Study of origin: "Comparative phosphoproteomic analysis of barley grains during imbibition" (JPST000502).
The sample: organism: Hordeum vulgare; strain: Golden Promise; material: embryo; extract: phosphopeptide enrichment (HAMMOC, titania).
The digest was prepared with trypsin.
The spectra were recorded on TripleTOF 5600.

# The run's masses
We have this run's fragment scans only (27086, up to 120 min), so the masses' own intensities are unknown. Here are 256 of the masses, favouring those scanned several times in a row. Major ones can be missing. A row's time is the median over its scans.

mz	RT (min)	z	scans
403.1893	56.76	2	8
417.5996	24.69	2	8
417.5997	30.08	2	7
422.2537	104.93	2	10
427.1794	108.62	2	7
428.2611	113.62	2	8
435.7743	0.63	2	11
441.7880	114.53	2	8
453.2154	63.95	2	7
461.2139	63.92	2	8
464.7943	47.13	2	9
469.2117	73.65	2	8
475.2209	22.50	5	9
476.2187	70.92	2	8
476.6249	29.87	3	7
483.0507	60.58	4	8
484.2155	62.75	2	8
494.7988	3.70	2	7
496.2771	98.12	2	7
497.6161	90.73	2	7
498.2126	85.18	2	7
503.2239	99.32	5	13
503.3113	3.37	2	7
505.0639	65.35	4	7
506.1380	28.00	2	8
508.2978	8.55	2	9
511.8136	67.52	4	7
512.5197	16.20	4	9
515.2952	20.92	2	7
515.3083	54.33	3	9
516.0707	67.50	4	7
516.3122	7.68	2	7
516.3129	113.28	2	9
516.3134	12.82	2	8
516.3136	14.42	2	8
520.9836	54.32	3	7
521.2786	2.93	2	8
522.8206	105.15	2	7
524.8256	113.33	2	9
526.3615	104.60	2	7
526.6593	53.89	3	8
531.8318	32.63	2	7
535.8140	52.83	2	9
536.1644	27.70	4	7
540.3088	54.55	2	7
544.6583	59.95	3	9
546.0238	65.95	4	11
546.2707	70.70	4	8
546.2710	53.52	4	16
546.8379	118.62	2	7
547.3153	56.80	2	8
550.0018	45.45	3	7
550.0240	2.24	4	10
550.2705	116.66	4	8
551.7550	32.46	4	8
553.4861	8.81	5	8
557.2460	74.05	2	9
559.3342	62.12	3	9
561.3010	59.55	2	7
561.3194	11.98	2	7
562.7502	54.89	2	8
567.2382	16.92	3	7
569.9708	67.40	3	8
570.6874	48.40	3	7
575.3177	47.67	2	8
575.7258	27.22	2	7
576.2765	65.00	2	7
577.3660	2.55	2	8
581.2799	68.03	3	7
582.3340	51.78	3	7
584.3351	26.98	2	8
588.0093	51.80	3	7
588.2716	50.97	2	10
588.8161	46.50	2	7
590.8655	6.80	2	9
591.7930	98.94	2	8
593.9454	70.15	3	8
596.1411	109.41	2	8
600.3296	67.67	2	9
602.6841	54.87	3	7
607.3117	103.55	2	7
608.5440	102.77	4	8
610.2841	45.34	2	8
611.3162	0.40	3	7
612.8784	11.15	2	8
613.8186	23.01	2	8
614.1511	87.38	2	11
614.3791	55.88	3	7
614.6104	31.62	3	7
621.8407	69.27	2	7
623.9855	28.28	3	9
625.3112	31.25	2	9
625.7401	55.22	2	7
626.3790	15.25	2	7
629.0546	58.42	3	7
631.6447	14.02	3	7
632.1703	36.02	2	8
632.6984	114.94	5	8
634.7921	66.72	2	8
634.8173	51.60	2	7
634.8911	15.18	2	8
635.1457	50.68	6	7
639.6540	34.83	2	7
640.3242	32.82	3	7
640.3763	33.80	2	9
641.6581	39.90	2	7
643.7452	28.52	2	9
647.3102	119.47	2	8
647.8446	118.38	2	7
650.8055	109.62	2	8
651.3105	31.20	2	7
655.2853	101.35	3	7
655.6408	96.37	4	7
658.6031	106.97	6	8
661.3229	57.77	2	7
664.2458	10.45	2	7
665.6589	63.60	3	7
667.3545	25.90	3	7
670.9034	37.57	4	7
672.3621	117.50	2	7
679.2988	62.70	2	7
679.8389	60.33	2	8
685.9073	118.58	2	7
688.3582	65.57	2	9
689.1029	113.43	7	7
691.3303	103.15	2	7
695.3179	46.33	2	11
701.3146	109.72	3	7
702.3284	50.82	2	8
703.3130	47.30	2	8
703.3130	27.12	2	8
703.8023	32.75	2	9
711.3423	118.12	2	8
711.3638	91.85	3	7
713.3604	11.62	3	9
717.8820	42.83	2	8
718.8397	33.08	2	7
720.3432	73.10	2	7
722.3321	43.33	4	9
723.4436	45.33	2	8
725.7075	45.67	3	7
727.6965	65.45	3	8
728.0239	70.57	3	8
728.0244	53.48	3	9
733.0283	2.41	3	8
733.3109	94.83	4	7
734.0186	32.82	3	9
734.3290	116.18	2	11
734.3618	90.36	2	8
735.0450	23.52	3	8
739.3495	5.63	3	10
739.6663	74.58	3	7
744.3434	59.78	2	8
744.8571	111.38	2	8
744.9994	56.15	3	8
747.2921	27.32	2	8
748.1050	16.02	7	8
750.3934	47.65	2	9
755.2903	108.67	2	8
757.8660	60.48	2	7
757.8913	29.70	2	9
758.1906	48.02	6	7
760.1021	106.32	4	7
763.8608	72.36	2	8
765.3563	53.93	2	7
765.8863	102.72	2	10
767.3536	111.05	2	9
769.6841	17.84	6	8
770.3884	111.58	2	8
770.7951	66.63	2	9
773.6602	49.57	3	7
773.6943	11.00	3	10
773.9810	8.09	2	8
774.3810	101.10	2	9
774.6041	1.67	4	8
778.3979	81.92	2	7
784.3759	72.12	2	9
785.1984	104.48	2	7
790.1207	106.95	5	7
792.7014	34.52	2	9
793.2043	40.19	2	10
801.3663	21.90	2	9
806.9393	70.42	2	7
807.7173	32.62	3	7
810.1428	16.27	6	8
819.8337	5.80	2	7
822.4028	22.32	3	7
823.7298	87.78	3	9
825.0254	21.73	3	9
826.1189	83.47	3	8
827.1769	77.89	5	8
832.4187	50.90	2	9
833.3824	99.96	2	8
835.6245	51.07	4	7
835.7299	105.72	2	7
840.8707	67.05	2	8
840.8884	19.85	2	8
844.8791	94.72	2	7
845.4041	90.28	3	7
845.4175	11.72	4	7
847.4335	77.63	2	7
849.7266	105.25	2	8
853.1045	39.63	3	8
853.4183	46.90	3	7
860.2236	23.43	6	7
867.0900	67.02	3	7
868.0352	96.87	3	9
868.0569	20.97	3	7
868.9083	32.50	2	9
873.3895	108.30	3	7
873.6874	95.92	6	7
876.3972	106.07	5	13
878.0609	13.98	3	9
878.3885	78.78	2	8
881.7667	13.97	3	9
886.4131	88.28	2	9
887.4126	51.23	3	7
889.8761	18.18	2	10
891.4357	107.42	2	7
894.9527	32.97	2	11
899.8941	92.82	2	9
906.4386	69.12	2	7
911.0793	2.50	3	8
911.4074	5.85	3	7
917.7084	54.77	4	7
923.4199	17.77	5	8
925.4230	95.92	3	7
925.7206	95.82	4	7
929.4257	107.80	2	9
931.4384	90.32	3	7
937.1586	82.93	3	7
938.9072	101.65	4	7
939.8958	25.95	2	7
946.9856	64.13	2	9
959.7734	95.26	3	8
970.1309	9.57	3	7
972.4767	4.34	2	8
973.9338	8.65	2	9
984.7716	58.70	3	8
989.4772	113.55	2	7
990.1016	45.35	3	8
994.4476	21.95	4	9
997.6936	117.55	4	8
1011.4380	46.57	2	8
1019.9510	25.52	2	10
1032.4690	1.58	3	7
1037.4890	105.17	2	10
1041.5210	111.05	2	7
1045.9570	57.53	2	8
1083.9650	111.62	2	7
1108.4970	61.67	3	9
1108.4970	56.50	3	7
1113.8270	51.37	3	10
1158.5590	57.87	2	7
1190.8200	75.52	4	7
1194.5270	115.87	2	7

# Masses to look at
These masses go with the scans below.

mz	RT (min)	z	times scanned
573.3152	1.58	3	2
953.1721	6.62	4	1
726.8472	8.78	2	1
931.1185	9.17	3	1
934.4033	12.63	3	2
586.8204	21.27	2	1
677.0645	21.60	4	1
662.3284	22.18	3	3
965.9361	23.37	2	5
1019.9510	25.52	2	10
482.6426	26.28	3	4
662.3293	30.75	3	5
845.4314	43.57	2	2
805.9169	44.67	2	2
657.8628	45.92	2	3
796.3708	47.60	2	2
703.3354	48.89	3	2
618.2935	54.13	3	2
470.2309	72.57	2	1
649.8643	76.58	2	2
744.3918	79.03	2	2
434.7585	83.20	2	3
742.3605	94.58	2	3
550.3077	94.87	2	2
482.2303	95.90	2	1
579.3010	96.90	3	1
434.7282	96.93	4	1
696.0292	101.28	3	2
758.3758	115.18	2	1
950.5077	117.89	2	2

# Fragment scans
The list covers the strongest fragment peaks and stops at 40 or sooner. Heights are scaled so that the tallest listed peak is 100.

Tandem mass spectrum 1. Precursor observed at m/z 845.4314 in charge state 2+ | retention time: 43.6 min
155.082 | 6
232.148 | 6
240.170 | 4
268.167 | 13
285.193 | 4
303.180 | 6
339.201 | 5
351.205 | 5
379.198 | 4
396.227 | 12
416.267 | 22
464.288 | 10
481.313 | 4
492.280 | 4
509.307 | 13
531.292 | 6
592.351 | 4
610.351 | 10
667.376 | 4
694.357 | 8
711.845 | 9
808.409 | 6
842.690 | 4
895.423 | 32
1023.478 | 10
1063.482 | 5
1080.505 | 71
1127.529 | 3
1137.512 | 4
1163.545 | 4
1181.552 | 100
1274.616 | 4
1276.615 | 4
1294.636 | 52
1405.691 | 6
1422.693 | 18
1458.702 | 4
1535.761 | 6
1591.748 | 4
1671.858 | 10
Fragment assignments: 155.082 is b2 | 240.170 is a3 | 268.167 is b3 | 303.180 is y3 | 339.201 is int. PIQ | 379.198 is b4-NH3 | 396.227 is b4 | 416.267 is y4 | 481.313 is a5 | 492.280 is b5-NH3 | 509.307 is b5 | 531.292 is y5 | 592.351 is b6-H2O | 610.351 is b6 | 667.376 is b7 | 694.357 is y6 | 711.845 is y13++ | 808.409 is y7 | 895.423 is y8 | 1023.478 is y9 | 1063.482 is y10-NH3 | 1080.505 is y10 | 1163.545 is y11-H2O | 1181.552 is y11 | 1274.616 is b12 | 1276.615 is y12-H2O | 1294.636 is y12 | 1405.691 is y13-NH3 | 1422.693 is y13 | 1458.702 is b14 | 1535.761 is y14
Call: GPIQLTGQSNYDLAGR
Assignment confidence: 99%

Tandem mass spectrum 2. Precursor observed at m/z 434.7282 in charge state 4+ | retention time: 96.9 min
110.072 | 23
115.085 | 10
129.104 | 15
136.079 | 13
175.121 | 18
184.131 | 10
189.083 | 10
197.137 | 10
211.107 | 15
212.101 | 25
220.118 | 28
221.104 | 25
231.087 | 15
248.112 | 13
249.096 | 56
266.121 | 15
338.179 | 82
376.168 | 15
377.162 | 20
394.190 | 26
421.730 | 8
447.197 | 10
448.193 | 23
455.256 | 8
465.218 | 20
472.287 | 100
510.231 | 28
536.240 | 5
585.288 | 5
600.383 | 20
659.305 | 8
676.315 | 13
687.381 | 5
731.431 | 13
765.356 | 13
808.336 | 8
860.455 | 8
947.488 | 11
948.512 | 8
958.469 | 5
Fragment assignments: 110.072 is imm H | 175.121 is y1 | 189.083 is b3-NH3++ | 212.101 is int. PN | 248.112 is b2-H2O | 249.096 is b2-NH3 | 266.121 is b2 | 376.168 is b3-H2O | 377.162 is b3-NH3 | 394.190 is b3 | 421.730 is y7-H2O++ | 448.193 is b4-NH3 | 455.256 is y4-NH3 | 465.218 is b4 | 472.287 is y4 | 600.383 is y5 | 676.315 is b6 | 731.431 is y6 | 860.455 is y7 | 947.488 is y8
Call: QHQAPNISEMKPVTR
Assignment confidence: 99%

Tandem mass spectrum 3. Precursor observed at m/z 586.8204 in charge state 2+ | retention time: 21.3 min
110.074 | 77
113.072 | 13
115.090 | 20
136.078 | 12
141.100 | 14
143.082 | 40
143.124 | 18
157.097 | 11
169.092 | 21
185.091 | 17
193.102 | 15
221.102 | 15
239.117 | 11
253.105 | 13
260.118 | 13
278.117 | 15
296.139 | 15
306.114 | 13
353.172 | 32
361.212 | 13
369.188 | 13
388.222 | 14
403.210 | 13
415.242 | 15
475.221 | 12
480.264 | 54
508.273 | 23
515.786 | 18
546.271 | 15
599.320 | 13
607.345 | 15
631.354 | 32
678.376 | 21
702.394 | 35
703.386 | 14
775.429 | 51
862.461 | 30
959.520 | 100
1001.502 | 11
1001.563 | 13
Fragment assignments: 143.082 is b2 | 157.097 is int. PS-CO | 185.091 is int. PS | 361.212 is y3 | 388.222 is y7++ | 480.264 is y9++ | 508.273 is y4 | 515.786 is y10++ | 599.320 is int. PSPAVF | 607.345 is y5 | 678.376 is y6 | 775.429 is y7 | 862.461 is y8 | 959.520 is y9
Call: AAAPSPAVFVDK
Assignment confidence: 99%

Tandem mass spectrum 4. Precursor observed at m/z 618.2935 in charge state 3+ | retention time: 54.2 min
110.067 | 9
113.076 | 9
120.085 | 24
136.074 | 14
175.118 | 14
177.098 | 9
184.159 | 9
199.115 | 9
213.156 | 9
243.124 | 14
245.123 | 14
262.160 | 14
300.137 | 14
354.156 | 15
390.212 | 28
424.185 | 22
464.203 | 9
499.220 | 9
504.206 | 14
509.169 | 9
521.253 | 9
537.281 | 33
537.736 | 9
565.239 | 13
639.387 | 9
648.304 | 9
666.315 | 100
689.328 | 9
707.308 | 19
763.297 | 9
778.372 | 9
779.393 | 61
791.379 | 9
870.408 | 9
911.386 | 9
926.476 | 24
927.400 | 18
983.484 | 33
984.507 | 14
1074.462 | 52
Fragment assignments: 136.074 is imm Y | 175.118 is y1 | 245.123 is y2-NH3 | 354.156 is b7++ | 390.212 is y3 | 464.203 is b9++ | 504.206 is int. PEGYG | 521.253 is b5 | 537.281 is y4 | 537.736 is b10++ | 648.304 is y5-H2O | 666.315 is y5 | 707.308 is b7 | 779.393 is y6 | 926.476 is y7 | 927.400 is b9 | 983.484 is y8 | 1074.462 is b10
Call: HTGQPEGYGFIEFQSR
Assignment confidence: 99%

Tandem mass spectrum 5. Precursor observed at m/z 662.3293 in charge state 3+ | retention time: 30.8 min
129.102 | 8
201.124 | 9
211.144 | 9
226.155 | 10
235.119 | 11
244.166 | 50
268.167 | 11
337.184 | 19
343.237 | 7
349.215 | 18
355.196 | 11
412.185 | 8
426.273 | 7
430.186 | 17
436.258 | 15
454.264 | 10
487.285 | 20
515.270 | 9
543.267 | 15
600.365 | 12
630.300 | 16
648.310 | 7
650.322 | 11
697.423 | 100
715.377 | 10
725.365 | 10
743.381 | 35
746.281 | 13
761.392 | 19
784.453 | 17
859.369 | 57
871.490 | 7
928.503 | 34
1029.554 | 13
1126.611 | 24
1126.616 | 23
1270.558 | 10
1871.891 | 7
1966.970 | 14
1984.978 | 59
Fragment assignments: 129.102 is y1-H2O | 201.124 is b2 | 211.144 is int. IP | 226.155 is y2-H2O | 235.119 is int. PH | 244.166 is y2 | 268.167 is int. GIP | 343.237 is y3 | 349.215 is y7++ | 355.196 is int. SPIG | 430.186 is b8++ | 454.264 is int. PIGSV | 487.285 is y5 | 600.365 is y6 | 648.310 is b7-H3PO4 | 697.423 is y7 | 746.281 is b7 | 761.392 is b8-H3PO4 | 784.453 is y8 | 859.369 is b8 | 871.490 is y9 | 928.503 is y10 | 1029.554 is y11 | 1126.611 is y12 | 1270.558 is b13-H2O | 1871.891 is y19 | 1984.978 is precursor
Call: LSSS[Phospho]PHGIPTGSSPIGSVPK
Assignment confidence: 80%
Close rivals: LSS[Phospho]SPHGIPTGSSPIGSVPK 20%

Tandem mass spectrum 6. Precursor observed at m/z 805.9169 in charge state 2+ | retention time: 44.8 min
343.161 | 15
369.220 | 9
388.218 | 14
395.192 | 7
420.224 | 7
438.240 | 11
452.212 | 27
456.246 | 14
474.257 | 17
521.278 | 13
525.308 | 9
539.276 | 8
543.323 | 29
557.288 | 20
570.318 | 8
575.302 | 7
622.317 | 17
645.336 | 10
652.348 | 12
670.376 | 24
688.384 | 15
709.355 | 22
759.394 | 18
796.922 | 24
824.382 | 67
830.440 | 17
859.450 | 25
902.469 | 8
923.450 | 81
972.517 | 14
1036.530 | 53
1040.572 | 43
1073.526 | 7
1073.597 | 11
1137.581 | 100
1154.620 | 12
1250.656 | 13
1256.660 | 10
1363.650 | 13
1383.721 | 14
Fragment assignments: 343.161 is b4-H2O | 388.218 is y4-CH4SO | 395.192 is y3 | 452.212 is y4 | 456.246 is b5-H2O | 474.257 is b5 | 557.288 is b6-H2O | 575.302 is b6 | 622.317 is y6 | 670.376 is b7-H2O | 688.384 is b7 | 709.355 is y7 | 796.922 is precursor-H2O++ | 824.382 is y8 | 859.450 is y9-CH4SO | 902.469 is b9 | 923.450 is y9 | 1036.530 is y10 | 1137.581 is y11 | 1250.656 is y12 | 1363.650 is b14
Call: ATSTLTIVDSGIGM[Oxidation]TK
Assignment confidence: 99%
Probably co-isolated: IIGATNPLASEPGTIR [z=2] - 543.323 is y5 | 570.318 is b6 | 759.394 is y7 | 1040.572 is y10 | 1383.721 is y14

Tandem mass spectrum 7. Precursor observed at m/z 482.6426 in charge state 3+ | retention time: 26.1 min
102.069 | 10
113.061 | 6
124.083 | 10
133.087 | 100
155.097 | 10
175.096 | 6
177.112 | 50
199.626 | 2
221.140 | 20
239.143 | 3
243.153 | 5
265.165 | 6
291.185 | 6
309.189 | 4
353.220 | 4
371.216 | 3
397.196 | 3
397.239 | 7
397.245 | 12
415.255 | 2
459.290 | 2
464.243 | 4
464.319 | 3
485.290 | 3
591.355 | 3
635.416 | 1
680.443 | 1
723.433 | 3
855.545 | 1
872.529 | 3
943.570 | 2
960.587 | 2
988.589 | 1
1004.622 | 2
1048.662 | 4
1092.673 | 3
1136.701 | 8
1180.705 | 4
Fragment assignments: none
Call: no confident match

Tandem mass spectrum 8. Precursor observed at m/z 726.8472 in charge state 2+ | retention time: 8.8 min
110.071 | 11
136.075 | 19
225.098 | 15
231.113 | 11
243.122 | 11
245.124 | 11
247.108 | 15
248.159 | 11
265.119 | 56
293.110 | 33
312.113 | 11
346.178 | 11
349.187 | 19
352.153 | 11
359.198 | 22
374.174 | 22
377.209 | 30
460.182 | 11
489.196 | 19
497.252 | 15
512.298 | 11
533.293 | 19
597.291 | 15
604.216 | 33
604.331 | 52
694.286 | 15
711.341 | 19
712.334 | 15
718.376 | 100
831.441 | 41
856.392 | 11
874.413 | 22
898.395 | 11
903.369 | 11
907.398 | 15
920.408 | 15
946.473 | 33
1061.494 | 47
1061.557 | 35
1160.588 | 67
Fragment assignments: 136.075 is imm Y | 248.159 is y2 | 265.119 is a2 | 293.110 is b2 | 359.198 is y3-H2O | 374.174 is b3-H2O | 377.209 is y3 | 489.196 is b4-H2O | 533.293 is y5 | 604.216 is b5-H2O | 604.331 is y6 | 718.376 is y7 | 831.441 is y8 | 903.369 is b8-NH3 | 920.408 is b8 | 946.473 is y9 | 1061.494 is y10 | 1160.588 is y11
Call: EYVDDINAGVETK
Assignment confidence: 99%

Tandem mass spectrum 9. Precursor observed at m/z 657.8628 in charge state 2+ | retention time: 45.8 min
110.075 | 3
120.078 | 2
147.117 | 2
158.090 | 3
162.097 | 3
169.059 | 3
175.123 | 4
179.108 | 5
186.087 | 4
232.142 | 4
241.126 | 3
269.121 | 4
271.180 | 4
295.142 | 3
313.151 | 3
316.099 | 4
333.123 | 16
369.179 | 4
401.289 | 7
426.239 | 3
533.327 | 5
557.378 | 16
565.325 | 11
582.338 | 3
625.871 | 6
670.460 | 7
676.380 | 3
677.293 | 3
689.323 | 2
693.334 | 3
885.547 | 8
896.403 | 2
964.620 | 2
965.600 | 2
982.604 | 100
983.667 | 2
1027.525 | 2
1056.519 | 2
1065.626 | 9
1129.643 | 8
Fragment assignments: 158.090 is a2 | 169.059 is b2-NH3 | 186.087 is b2 | 271.180 is y2-NH3 | 295.142 is int. PSQ-H2O | 313.151 is int. PSQ | 316.099 is b3-NH3 | 333.123 is b3 | 401.289 is y3 | 533.327 is y10-CH4SO++ | 557.378 is y5 | 565.325 is y10++ | 670.460 is y6 | 885.547 is y8 | 982.604 is y9 | 1027.525 is b10 | 1129.643 is y10
Call: GQM[Oxidation]PSQIGVLLR
Assignment confidence: 99%

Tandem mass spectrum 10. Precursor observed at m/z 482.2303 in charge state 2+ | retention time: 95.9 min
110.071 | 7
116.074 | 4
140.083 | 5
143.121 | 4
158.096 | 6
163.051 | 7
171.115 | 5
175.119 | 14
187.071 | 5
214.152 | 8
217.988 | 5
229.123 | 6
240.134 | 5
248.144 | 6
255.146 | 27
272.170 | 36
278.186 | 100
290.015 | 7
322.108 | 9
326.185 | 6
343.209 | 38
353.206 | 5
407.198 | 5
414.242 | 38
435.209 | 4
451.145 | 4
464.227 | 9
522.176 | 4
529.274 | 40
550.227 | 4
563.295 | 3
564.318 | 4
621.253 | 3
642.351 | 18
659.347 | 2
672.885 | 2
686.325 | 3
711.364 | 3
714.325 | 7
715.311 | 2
Fragment assignments: 171.115 is b2 | 175.119 is y1 | 187.071 is int. DA | 240.134 is int. AAP | 255.146 is y2-NH3 | 272.170 is y2 | 322.108 is b3 | 326.185 is y3-NH3 | 343.209 is y3 | 414.242 is y4 | 529.274 is y5 | 550.227 is b5 | 621.253 is b6 | 642.351 is y6
Call: VAC[Trioxidation]LDAAPR
Assignment confidence: 90%

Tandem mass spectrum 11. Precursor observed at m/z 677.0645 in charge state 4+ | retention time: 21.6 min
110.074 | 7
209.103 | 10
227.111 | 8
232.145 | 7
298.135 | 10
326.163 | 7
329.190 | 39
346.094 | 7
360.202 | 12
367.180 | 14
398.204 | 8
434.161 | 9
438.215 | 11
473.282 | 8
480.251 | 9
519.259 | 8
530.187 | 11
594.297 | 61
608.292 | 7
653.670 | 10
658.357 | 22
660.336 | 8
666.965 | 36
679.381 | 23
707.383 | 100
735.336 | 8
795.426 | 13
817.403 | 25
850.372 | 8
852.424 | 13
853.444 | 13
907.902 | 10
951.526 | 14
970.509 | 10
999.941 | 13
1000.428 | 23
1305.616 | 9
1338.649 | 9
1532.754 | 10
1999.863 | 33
Fragment assignments: 110.074 is imm H | 209.103 is b2 | 232.145 is y2 | 360.202 is y4 | 367.180 is b4 | 438.215 is b5 | 473.282 is y5 | 519.259 is b6-H2O | 594.297 is b7 | 658.357 is y7 | 666.965 is y20+++ | 707.383 is b8 | 735.336 is y15++ | 795.426 is y8 | 850.372 is y17++ | 907.902 is y18++ | 951.526 is y10 | 999.941 is y20++ | 1338.649 is y14
Call: AHGTAVGLPSDDDMGNSEVGHNALGAGR
Assignment confidence: 99%

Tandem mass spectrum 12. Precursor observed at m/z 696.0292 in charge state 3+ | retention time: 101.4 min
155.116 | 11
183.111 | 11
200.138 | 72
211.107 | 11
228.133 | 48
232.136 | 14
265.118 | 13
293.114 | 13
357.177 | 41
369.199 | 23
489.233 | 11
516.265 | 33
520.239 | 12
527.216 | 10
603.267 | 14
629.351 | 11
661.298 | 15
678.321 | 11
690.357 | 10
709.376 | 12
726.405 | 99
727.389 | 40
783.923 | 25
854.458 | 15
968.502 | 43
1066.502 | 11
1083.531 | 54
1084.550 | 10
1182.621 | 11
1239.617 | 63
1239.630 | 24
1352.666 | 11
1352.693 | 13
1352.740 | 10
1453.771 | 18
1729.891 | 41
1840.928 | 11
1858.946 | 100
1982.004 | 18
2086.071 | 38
Fragment assignments: 200.138 is a2 | 211.107 is b2-NH3 | 228.133 is b2 | 265.118 is int. EY-CO | 293.114 is int. EY | 357.177 is b3 | 369.199 is y3 | 516.265 is y4 | 520.239 is b4 | 629.351 is y5 | 690.357 is precursor-NH3+++ | 709.376 is y6-NH3 | 726.405 is y6 | 727.389 is y13++ | 783.923 is y14++ | 854.458 is y7 | 968.502 is y8 | 1066.502 is y9-NH3 | 1083.531 is y9 | 1239.617 is y11 | 1352.693 is y12 | 1453.771 is y13 | 1729.891 is y15 | 1840.928 is y16-H2O | 1858.946 is y16 | 2086.071 is precursor
Call: NIEYLTLGVDNQPLFHGR
Assignment confidence: 99%

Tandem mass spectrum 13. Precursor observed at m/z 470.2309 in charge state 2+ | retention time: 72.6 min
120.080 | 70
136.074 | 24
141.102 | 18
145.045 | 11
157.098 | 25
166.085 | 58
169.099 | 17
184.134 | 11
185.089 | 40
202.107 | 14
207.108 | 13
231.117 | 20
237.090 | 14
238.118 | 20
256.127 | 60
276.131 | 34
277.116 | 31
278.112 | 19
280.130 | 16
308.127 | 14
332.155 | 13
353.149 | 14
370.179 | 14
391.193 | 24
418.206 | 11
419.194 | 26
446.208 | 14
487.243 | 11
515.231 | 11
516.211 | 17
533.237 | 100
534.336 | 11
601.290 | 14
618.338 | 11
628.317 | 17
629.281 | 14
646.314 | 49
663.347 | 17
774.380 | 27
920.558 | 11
Fragment assignments: 120.080 is imm F | 136.074 is imm Y | 157.098 is a2 | 166.085 is y1 | 185.089 is b2 | 238.118 is b3-H2O | 256.127 is b3 | 276.131 is y2-H2O | 277.116 is y2-NH3 | 278.112 is int. YN | 391.193 is a4 | 419.194 is b4 | 515.231 is b5-H2O | 516.211 is b5-NH3 | 533.237 is b5 | 628.317 is b6-H2O | 629.281 is b6-NH3 | 646.314 is b6 | 774.380 is b7
Call: SPAYNIQF
Assignment confidence: 99%

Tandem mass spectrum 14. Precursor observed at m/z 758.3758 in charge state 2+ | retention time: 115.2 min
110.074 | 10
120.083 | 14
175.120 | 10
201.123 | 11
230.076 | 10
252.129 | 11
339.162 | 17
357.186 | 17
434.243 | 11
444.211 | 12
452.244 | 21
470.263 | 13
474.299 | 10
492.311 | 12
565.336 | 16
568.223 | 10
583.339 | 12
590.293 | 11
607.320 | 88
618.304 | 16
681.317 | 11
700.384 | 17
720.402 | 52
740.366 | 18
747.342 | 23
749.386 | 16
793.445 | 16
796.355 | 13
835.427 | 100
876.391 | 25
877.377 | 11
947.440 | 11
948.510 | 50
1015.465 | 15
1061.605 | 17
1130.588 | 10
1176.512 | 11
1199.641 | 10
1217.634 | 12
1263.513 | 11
Fragment assignments: 120.083 is imm F | 175.120 is y1 | 201.123 is b2 | 470.263 is b5-H3PO4 | 583.339 is b6-H3PO4 | 590.293 is y5-NH3 | 607.320 is y5 | 681.317 is b6 | 720.402 is y6 | 796.355 is b7 | 835.427 is y7 | 948.510 is y8 | 1061.605 is y9 | 1217.634 is y11-H3PO4
Call: LSSS[Phospho]LIDLPTFSR
Assignment confidence: 55%
Close rivals: LSS[Phospho]SLIDLPTFSR 45%

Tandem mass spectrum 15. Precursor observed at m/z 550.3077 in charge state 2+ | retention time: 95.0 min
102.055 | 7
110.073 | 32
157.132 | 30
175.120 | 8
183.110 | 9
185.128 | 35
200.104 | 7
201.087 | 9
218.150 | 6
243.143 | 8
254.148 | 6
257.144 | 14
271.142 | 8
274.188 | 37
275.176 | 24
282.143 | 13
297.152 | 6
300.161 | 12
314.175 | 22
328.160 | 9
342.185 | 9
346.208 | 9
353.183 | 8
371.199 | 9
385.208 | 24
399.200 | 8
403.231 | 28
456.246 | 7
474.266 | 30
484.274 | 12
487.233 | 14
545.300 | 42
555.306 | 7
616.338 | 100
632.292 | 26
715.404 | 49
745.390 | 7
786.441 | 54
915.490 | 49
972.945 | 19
Fragment assignments: 102.055 is imm E | 157.132 is a2 | 185.128 is b2 | 200.104 is int. AAG | 201.087 is int. EA | 218.150 is y2 | 275.176 is y3 | 300.161 is y8-NH3++ | 314.175 is b3 | 346.208 is y4 | 385.208 is b4 | 403.231 is y5 | 474.266 is y6 | 484.274 is b5 | 545.300 is y7 | 555.306 is b6 | 616.338 is y8 | 715.404 is y9 | 786.441 is y10 | 915.490 is y11
Call: ALEAVAAAGAGAK
Assignment confidence: 99%

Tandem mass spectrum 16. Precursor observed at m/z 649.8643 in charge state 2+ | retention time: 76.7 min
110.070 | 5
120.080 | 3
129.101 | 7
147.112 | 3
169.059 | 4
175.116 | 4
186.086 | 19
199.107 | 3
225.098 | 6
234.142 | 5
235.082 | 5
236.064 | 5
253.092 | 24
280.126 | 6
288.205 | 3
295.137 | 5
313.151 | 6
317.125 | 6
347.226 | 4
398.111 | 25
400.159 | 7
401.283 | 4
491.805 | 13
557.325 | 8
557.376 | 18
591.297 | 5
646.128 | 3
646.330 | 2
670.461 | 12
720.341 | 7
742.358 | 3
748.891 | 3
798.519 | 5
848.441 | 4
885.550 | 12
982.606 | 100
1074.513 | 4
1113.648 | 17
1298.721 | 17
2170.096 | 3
Compared with scan 9, the neutral mass is about 16.00 Da lighter. The peaks in common include that scan's b2, y3, y5, y6, y8 and y9. Moved by the same mass, divided by the ion's charge: scan 9's b3 to 317.125, y10 to 1113.648, y10++ to 557.325.
Fragment assignments: 169.059 is b2-NH3 | 175.116 is y1 | 186.086 is b2 | 288.205 is y2 | 295.137 is int. PSQ-H2O | 313.151 is int. PSQ | 317.125 is b3 | 401.283 is y3 | 491.805 is y9++ | 557.325 is y10++ | 557.376 is y5 | 670.461 is y6 | 742.358 is b7 | 798.519 is y7 | 885.550 is y8 | 982.606 is y9 | 1113.648 is y10 | 1298.721 is precursor
Call: GQMPSQIGVLLR
Assignment confidence: 99%
Probably co-isolated: DHFYQFQWRPRPPSLLTPEKEEDISK [z=5] - 147.112 is y1 | 253.092 is b2 | 347.226 is y3 | 400.159 is b3 | 591.297 is y5 | 720.341 is y6 | 848.441 is y7 | 2170.096 is b17

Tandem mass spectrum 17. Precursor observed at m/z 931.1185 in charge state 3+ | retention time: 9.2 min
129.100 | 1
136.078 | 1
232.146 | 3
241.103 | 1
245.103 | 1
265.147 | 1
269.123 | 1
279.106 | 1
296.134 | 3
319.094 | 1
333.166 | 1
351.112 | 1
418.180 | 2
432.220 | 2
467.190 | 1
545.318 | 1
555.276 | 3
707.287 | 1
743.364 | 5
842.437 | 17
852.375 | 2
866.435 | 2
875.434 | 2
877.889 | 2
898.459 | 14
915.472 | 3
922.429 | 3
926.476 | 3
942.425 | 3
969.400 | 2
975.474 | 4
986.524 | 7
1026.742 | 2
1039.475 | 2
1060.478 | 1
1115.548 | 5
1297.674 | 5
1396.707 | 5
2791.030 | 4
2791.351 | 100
Fragment assignments: 432.220 is y4 | 743.364 is b7 | 842.437 is b8 | 898.459 is precursor-H3PO4+++ | 915.472 is y8 | 926.476 is y19-H3PO4++ | 975.474 is y19++ | 1115.548 is y10 | 1297.674 is y12-H3PO4 | 1396.707 is b15 | 2791.351 is precursor
Call: AREGETVVPGGTGGKS[Phospho]LEAQQNLAEGR
Assignment confidence: 55%

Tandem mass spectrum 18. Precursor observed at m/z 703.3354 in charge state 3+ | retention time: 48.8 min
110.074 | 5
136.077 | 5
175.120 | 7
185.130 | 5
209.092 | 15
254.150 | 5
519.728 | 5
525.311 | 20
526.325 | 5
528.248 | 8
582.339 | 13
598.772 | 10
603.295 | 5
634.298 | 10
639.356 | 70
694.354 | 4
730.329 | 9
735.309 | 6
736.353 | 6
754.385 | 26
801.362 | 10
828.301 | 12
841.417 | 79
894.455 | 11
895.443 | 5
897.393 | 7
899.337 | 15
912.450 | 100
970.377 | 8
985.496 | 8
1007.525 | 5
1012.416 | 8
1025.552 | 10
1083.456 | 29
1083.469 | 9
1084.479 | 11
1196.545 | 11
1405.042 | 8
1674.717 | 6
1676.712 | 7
Fragment assignments: 175.120 is y1 | 185.130 is b2 | 254.150 is int. GPV | 525.311 is y5 | 582.339 is y6 | 598.772 is b12++ | 634.298 is b13++ | 639.356 is y7 | 754.385 is y8 | 841.417 is y9 | 894.455 is y10-H2O | 895.443 is y10-NH3 | 897.393 is b9 | 912.450 is y10 | 985.496 is b11-H3PO4 | 1007.525 is y11-H2O | 1012.416 is b10 | 1025.552 is y11 | 1083.456 is b11 | 1196.545 is b12
Call: LAGAGRS[Phospho]GFDALASDGGPGPVR
Assignment confidence: 99%

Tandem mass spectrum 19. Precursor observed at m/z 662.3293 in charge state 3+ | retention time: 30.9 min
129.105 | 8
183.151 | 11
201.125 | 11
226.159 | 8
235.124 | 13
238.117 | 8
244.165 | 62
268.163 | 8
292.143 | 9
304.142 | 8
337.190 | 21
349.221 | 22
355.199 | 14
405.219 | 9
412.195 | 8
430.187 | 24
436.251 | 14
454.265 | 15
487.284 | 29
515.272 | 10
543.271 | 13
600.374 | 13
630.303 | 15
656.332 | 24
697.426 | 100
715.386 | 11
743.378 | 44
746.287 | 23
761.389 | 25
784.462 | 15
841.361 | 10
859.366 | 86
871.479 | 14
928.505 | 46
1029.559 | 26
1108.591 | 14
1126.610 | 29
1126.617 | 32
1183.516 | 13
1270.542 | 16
Fragment assignments: 201.125 is b2 | 244.165 is y2 | 292.143 is int. PHG | 349.221 is y7++ | 355.199 is int. SPIG | 430.187 is b8++ | 436.251 is y9++ | 454.265 is int. PIGSV | 487.284 is y5 | 600.374 is y6 | 656.332 is precursor-H2O+++ | 697.426 is y7 | 746.287 is b7 | 761.389 is b8-H3PO4 | 784.462 is y8 | 841.361 is b8-H2O | 859.366 is b8 | 871.479 is y9 | 928.505 is y10 | 1029.559 is y11 | 1108.591 is y12-H2O | 1126.610 is y12 | 1183.516 is b12-H2O | 1270.542 is b13-H2O
Call: LSSS[Phospho]PHGIPTGSSPIGSVPK
Assignment confidence: 80%
Close rivals: LSS[Phospho]SPHGIPTGSSPIGSVPK 20%

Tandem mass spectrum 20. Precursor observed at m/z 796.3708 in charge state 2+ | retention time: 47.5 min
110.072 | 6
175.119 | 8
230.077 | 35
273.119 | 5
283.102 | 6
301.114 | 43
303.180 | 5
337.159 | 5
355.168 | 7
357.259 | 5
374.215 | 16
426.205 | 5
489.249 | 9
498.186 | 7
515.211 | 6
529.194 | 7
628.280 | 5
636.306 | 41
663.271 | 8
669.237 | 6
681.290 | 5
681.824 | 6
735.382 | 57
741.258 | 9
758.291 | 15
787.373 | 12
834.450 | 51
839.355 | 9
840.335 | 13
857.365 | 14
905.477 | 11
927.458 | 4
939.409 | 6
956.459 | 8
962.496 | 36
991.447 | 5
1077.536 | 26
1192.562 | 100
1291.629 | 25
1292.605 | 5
Fragment assignments: 175.119 is y1 | 230.077 is b2 | 273.119 is a3 | 283.102 is b3-H2O | 301.114 is b3 | 303.180 is y3 | 374.215 is y4 | 489.249 is y5 | 498.186 is b5-NH3 | 515.211 is b5 | 636.306 is y6 | 669.237 is b7-H2O | 681.824 is y14++ | 735.382 is y7 | 741.258 is b8-NH3 | 758.291 is b8 | 787.373 is precursor-H2O++ | 834.450 is y8 | 839.355 is b9-H2O | 840.335 is b9-NH3 | 857.365 is b9 | 905.477 is y9 | 939.409 is b10-NH3 | 962.496 is y10 | 1077.536 is y11 | 1192.562 is y12 | 1291.629 is y13
Call: DNAVDDGAVVFDAGAR
Assignment confidence: 99%

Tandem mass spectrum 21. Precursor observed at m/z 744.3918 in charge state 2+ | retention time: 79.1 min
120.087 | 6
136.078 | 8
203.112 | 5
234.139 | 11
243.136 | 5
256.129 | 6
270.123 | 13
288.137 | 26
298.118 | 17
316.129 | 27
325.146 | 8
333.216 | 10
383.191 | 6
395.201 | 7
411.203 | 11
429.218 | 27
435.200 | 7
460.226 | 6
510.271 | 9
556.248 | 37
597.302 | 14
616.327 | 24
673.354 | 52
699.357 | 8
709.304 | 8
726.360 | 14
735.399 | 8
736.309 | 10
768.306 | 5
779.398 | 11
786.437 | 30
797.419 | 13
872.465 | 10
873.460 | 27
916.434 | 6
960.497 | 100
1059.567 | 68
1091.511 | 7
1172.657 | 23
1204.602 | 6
Fragment assignments: 288.137 is a2 | 298.118 is b2-H2O | 316.129 is b2 | 333.216 is y3 | 383.191 is int. LGPD | 411.203 is b3-H2O | 429.218 is b3 | 510.271 is b4-H2O | 597.302 is b5-H2O | 616.327 is y6 | 673.354 is y7 | 735.399 is precursor-H2O++ | 786.437 is y8 | 797.419 is b7-H2O | 872.465 is b8 | 873.460 is y9 | 960.497 is y10 | 1059.567 is y11 | 1172.657 is y12
Call: EWIVSSLGPDAVSK
Assignment confidence: 99%

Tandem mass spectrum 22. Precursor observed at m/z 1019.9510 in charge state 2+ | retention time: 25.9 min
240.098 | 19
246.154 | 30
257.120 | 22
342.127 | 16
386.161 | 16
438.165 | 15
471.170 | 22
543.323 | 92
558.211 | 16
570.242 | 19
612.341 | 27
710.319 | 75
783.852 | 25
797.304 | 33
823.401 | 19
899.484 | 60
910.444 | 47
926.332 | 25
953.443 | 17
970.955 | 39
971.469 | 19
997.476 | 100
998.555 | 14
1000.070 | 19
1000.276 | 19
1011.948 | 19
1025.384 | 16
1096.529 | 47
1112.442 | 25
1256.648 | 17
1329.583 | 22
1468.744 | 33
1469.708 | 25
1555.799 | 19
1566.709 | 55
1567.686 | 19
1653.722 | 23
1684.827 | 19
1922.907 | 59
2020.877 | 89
Fragment assignments: 240.098 is b2-NH3 | 246.154 is y2 | 257.120 is b2 | 342.127 is int. PDE | 386.161 is b3 | 471.170 is int. PDEE | 543.323 is y5 | 570.242 is b5 | 612.341 is y6-H3PO4 | 710.319 is y6 | 783.852 is y14++ | 797.304 is b7-NH3 | 823.401 is y7 | 899.484 is y9-H3PO4 | 910.444 is y8 | 926.332 is b8-NH3 | 970.955 is precursor-H3PO4++ | 997.476 is y9 | 998.555 is y10-H3PO4 | 1025.384 is b9-NH3 | 1096.529 is y10 | 1112.442 is b10-NH3 | 1256.648 is y12-H3PO4 | 1329.583 is b12 | 1468.744 is y14-H3PO4 | 1566.709 is y14 | 1653.722 is y15 | 1684.827 is y16-H3PO4
Call: QQESPDEEVSSLS[Phospho]PTVAR
Assignment confidence: 98%

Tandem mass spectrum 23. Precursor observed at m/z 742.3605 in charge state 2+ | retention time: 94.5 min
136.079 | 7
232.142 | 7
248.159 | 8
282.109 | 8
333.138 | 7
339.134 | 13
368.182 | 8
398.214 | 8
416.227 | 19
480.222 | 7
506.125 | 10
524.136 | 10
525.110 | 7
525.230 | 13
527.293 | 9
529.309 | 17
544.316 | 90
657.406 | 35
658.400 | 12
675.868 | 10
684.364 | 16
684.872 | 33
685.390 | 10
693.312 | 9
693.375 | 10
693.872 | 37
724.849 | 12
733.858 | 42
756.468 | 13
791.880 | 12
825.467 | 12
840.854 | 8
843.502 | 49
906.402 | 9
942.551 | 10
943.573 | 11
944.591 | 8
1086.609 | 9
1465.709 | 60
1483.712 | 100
Fragment assignments: 398.214 is int. PSGR | 524.136 is b5-H2O | 527.293 is y5-NH3 | 544.316 is y5 | 657.406 is y6 | 693.375 is precursor-H3PO4++ | 733.858 is precursor-NH3++ | 756.468 is y7 | 843.502 is y8 | 942.551 is y9 | 1086.609 is y11 | 1483.712 is precursor
Call: ETS[Phospho]GSVSVLPSGRK
Assignment confidence: 50%
Close rivals: ET[Phospho]SGSVSVLPSGRK 40%

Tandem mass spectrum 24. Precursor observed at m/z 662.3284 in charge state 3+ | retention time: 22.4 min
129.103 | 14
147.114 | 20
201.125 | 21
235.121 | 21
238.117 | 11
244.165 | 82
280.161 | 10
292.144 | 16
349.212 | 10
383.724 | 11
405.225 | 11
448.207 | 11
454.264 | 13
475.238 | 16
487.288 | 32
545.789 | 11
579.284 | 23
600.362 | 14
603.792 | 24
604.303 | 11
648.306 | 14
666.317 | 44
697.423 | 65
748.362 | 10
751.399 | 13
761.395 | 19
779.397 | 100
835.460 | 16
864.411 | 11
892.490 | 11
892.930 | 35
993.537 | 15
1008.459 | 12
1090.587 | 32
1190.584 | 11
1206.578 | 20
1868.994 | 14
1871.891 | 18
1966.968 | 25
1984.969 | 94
Fragment assignments: 129.103 is y1-H2O | 147.114 is y1 | 201.125 is b2 | 244.165 is y2 | 349.212 is y7++ | 383.724 is y8-H3PO4++ | 405.225 is int. PHGI | 454.264 is int. PIGSV | 487.288 is y5 | 600.362 is y6 | 603.792 is y12++ | 648.306 is b7-H2O | 666.317 is b7 | 697.423 is y7 | 748.362 is y15-H2O++ | 761.395 is b8-H2O | 779.397 is b8 | 864.411 is y8 | 892.930 is y18++ | 1008.459 is y10 | 1190.584 is b13-H3PO4 | 1206.578 is y12 | 1871.891 is y19 | 1984.969 is precursor
Call: LSSSPHGIPTGSS[Phospho]PIGSVPK
Assignment confidence: 95%

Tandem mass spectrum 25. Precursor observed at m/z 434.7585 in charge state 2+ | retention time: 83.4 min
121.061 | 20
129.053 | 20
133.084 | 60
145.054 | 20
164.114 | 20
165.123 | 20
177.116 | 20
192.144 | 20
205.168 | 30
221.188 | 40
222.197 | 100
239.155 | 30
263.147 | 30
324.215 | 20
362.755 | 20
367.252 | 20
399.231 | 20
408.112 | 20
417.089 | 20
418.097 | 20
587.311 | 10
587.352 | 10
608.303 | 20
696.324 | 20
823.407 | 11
Fragment assignments: none
Call: not identified

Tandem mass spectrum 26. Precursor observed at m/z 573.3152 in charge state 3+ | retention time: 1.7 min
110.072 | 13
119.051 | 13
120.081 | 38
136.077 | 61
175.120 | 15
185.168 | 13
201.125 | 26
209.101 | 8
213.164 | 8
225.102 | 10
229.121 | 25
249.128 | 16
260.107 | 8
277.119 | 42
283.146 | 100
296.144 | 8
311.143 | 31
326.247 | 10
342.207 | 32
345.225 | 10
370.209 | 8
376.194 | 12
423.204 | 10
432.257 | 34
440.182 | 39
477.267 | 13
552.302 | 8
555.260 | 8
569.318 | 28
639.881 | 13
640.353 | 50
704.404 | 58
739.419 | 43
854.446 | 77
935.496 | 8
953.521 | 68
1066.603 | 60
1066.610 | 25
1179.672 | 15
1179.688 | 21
Fragment assignments: 110.072 is imm H | 120.081 is imm F | 136.077 is imm Y | 175.120 is y1 | 201.125 is int. EV-CO | 229.121 is int. EV | 277.119 is int. FE | 283.146 is a2 | 311.143 is b2 | 326.247 is int. VIL | 345.225 is y3 | 432.257 is y4 | 440.182 is b3 | 477.267 is y9++ | 569.318 is y5 | 639.881 is y12++ | 640.353 is y6 | 704.404 is y13++ | 739.419 is y7 | 854.446 is y8 | 935.496 is y9-H2O | 953.521 is y9 | 1066.603 is y10 | 1179.688 is y11
Call: YFEVILVDVAHSAVR
Assignment confidence: 99%

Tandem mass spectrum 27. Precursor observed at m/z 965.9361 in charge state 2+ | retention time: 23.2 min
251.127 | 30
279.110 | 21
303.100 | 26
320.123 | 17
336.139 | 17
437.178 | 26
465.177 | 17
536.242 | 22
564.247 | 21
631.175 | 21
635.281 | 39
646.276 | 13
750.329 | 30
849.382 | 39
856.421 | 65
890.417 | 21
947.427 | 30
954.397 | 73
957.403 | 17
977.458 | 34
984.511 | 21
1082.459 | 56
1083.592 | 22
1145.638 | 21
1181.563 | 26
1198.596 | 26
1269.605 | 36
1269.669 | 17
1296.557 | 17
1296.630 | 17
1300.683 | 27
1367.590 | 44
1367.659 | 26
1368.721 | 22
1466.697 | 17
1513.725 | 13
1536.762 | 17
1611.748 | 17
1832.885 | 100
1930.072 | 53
Fragment assignments: 320.123 is y2 | 336.139 is b3 | 465.177 is b4 | 564.247 is b5 | 631.175 is y5 | 635.281 is b6 | 646.276 is y6-H3PO4 | 849.382 is b8 | 856.421 is y8-H3PO4 | 890.417 is b16-H2O++ | 954.397 is y8 | 977.458 is b9 | 984.511 is y9-H3PO4 | 1083.592 is y10-H3PO4 | 1181.563 is y10 | 1198.596 is y11-H3PO4 | 1269.669 is y12-H3PO4 | 1300.683 is b12 | 1368.721 is y13-H3PO4 | 1466.697 is y13 | 1611.748 is b15
Call: MFGEVADVKPLLS[Phospho]GSWD
Assignment confidence: 70%
Close rivals: MFGEVADVKPLLSGS[Phospho]WD 30%

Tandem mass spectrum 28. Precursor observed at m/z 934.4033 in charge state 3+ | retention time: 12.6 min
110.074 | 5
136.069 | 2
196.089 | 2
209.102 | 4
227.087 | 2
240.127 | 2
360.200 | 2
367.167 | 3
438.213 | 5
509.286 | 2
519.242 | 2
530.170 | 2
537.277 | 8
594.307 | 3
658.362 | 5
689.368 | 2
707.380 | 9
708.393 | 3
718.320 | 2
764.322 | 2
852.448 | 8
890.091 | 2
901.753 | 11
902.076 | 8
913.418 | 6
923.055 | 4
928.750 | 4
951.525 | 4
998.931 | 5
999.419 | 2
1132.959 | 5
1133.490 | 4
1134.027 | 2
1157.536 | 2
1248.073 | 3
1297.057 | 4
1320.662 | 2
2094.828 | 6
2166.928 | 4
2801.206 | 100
Compared with scan 11, the neutral mass is about 95.96 Da heavier. Recurring here: scan 11's b2, b5, b7, b8, y4, y7 and y10.
Fragment assignments: 110.074 is imm H | 209.102 is b2 | 360.200 is y4 | 367.167 is b4 | 438.213 is b5 | 509.286 is a6 | 537.277 is b6 | 594.307 is b7 | 658.362 is y7 | 689.368 is b8-H2O | 707.380 is b8 | 852.448 is y9 | 901.753 is precursor-H3PO4+++ | 951.525 is y10 | 998.931 is y20-H3PO4++ | 1132.959 is y22++ | 1133.490 is y23-H3PO4++ | 1248.073 is y26-H3PO4++ | 1297.057 is y26++ | 1320.662 is y14-H3PO4 | 2094.828 is y20 | 2166.928 is y22-H3PO4 | 2801.206 is precursor
Call: AHGTAVGLPSDDDM[Oxidation]GNS[Phospho]EVGHNALGAGR
Assignment confidence: 70%
Close rivals: AHGTAVGLPS[Phospho]DDDM[Oxidation]GNSEVGHNALGAGR 20%

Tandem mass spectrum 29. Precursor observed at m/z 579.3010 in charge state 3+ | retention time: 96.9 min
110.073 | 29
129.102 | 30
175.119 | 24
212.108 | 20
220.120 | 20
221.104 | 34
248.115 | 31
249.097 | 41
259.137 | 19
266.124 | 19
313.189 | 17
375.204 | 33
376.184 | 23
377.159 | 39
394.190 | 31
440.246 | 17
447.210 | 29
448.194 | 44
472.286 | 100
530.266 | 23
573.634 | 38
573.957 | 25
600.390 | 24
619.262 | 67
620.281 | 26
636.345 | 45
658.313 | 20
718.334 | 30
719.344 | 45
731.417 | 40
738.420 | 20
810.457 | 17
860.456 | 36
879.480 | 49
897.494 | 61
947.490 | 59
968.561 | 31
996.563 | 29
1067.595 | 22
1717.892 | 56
The same neutral mass as scan 2, at another charge and at about the same time. Recurring here: that scan's b2, b3, y1, y4, y5, y6, y7 and y8.
Fragment assignments: 110.073 is imm H | 175.119 is y1 | 248.115 is b2-H2O | 249.097 is b2-NH3 | 259.137 is y2-NH3 | 266.124 is b2 | 377.159 is b3-NH3 | 394.190 is b3 | 447.210 is b4-H2O | 448.194 is b4-NH3 | 472.286 is y4 | 573.634 is precursor-NH3+++ | 600.390 is y5 | 636.345 is y11++ | 658.313 is b6-H2O | 731.417 is y6 | 860.456 is y7 | 947.490 is y8
Call: QHQAPNISEMKPVTR
Assignment confidence: 99%

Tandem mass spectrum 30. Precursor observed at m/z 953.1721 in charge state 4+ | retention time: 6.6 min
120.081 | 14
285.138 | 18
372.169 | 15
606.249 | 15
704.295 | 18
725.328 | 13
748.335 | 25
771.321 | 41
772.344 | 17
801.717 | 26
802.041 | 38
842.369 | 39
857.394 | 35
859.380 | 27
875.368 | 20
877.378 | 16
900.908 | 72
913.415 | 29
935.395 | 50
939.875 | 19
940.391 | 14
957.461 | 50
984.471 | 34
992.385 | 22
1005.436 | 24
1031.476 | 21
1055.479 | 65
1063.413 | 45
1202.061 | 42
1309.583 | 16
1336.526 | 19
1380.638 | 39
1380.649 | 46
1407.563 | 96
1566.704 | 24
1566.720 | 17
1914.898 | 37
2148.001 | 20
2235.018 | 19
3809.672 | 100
Fragment assignments: 120.081 is imm F | 285.138 is b2 | 372.169 is b3 | 704.295 is b14++ | 748.335 is y16++ | 771.321 is y8 | 801.717 is y25+++ | 842.369 is y9 | 857.394 is y18++ | 875.368 is b18++ | 900.908 is y19++ | 913.415 is y10 | 939.875 is b19-H2O++ | 957.461 is y20++ | 992.385 is b9 | 1005.436 is b20++ | 1055.479 is y12 | 1063.413 is b10 | 1202.061 is y25++ | 1309.583 is b14-H3PO4 | 1336.526 is b13 | 1380.649 is y15 | 1407.563 is b14 | 1566.704 is y17 | 2148.001 is y22 | 2235.018 is y23 | 3809.672 is precursor
Call: FHSPSS[Phospho]PTAAGSEAPASSFLSFADPLDAAAAGGGHGAC[Carbamidomethyl]R
Assignment confidence: 65%
Close rivals: FHSPS[Phospho]SPTAAGSEAPASSFLSFADPLDAAAAGGGHGAC[Carbamidomethyl]R 25%

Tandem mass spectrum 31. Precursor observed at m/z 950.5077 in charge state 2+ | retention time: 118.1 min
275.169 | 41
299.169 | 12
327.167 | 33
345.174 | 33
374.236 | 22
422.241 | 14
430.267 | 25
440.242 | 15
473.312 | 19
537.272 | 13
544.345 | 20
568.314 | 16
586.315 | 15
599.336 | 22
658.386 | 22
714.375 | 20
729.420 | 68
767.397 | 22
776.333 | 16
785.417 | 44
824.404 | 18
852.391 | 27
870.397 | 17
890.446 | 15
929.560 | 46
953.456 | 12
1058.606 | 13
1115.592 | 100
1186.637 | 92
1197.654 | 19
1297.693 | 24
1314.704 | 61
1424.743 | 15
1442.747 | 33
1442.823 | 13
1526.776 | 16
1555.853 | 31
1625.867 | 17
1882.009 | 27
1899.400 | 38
Fragment assignments: 275.169 is y3 | 327.167 is b4-H2O | 345.174 is b4 | 374.236 is y4 | 440.242 is b5-H2O | 473.312 is y5 | 544.345 is y6 | 568.314 is b6-H2O | 586.315 is b6 | 658.386 is y7 | 714.375 is b7 | 729.420 is y8 | 767.397 is b8-H2O | 785.417 is b8 | 929.560 is y10 | 953.456 is b10-H2O | 1115.592 is y12 | 1186.637 is y13 | 1297.693 is y14-NH3 | 1314.704 is y14 | 1424.743 is y15-H2O | 1442.747 is y15 | 1526.776 is b16 | 1555.853 is y16 | 1625.867 is b17
Call: TGSVLQQAGETVANAVVGAK
Assignment confidence: 99%

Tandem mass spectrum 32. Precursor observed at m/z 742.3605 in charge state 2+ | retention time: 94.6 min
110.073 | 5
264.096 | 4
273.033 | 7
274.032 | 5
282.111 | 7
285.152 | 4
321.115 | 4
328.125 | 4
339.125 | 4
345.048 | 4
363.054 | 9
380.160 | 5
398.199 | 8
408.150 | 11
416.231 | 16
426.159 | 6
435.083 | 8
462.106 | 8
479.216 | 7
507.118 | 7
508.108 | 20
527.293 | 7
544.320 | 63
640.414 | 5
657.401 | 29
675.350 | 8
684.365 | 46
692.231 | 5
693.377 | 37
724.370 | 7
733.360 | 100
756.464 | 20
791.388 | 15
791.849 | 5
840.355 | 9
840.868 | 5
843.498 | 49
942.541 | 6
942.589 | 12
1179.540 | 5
Fragment assignments: 527.293 is y5-NH3 | 544.320 is y5 | 657.401 is y6 | 693.377 is precursor-H3PO4++ | 733.360 is precursor-H2O++ | 756.464 is y7 | 843.498 is y8 | 942.589 is y9
Call: ETS[Phospho]GSVSVLPSGRK
Assignment confidence: 35%
Close rivals: ET[Phospho]SGSVSVLPSGRK 35%; ETSGS[Phospho]VSVLPSGRK 20%

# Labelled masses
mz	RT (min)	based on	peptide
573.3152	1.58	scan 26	YFEVILVDVAHSAVR
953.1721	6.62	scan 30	FHSPSS[Phospho]PTAAGSEAPASSFLSFADPLDAAAAGGGHGAC[Carbamidomethyl]R (site uncertain)
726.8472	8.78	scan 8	EYVDDINAGVETK
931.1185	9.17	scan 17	AREGETVVPGGTGGKS[Phospho]LEAQQNLAEGR (uncertain)
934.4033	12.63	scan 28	AHGTAVGLPSDDDM[Oxidation]GNS[Phospho]EVGHNALGAGR (site uncertain)
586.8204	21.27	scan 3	AAAPSPAVFVDK
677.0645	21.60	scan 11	AHGTAVGLPSDDDMGNSEVGHNALGAGR
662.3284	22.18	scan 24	LSSSPHGIPTGSS[Phospho]PIGSVPK
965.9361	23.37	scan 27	MFGEVADVKPLLS[Phospho]GSWD (site uncertain)
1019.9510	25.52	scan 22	QQESPDEEVSSLS[Phospho]PTVAR
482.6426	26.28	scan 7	unassigned
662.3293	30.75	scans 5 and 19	LSSS[Phospho]PHGIPTGSSPIGSVPK (site uncertain)
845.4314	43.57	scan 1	GPIQLTGQSNYDLAGR
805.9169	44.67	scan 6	ATSTLTIVDSGIGM[Oxidation]TK
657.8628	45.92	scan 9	GQM[Oxidation]PSQIGVLLR
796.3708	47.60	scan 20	DNAVDDGAVVFDAGAR
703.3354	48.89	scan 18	LAGAGRS[Phospho]GFDALASDGGPGPVR
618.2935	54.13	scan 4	HTGQPEGYGFIEFQSR
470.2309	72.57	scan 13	SPAYNIQF
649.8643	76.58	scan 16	GQMPSQIGVLLR
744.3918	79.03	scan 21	EWIVSSLGPDAVSK
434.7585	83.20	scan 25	unassigned
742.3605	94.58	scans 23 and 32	ETS[Phospho]GSVSVLPSGRK (site uncertain)
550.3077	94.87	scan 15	ALEAVAAAGAGAK
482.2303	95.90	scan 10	VAC[Trioxidation]LDAAPR
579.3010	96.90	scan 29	QHQAPNISEMKPVTR
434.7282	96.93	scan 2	QHQAPNISEMKPVTR
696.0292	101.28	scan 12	NIEYLTLGVDNQPLFHGR
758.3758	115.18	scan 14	LSSS[Phospho]LIDLPTFSR (site uncertain)
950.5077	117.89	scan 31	TGSVLQQAGETVANAVVGAK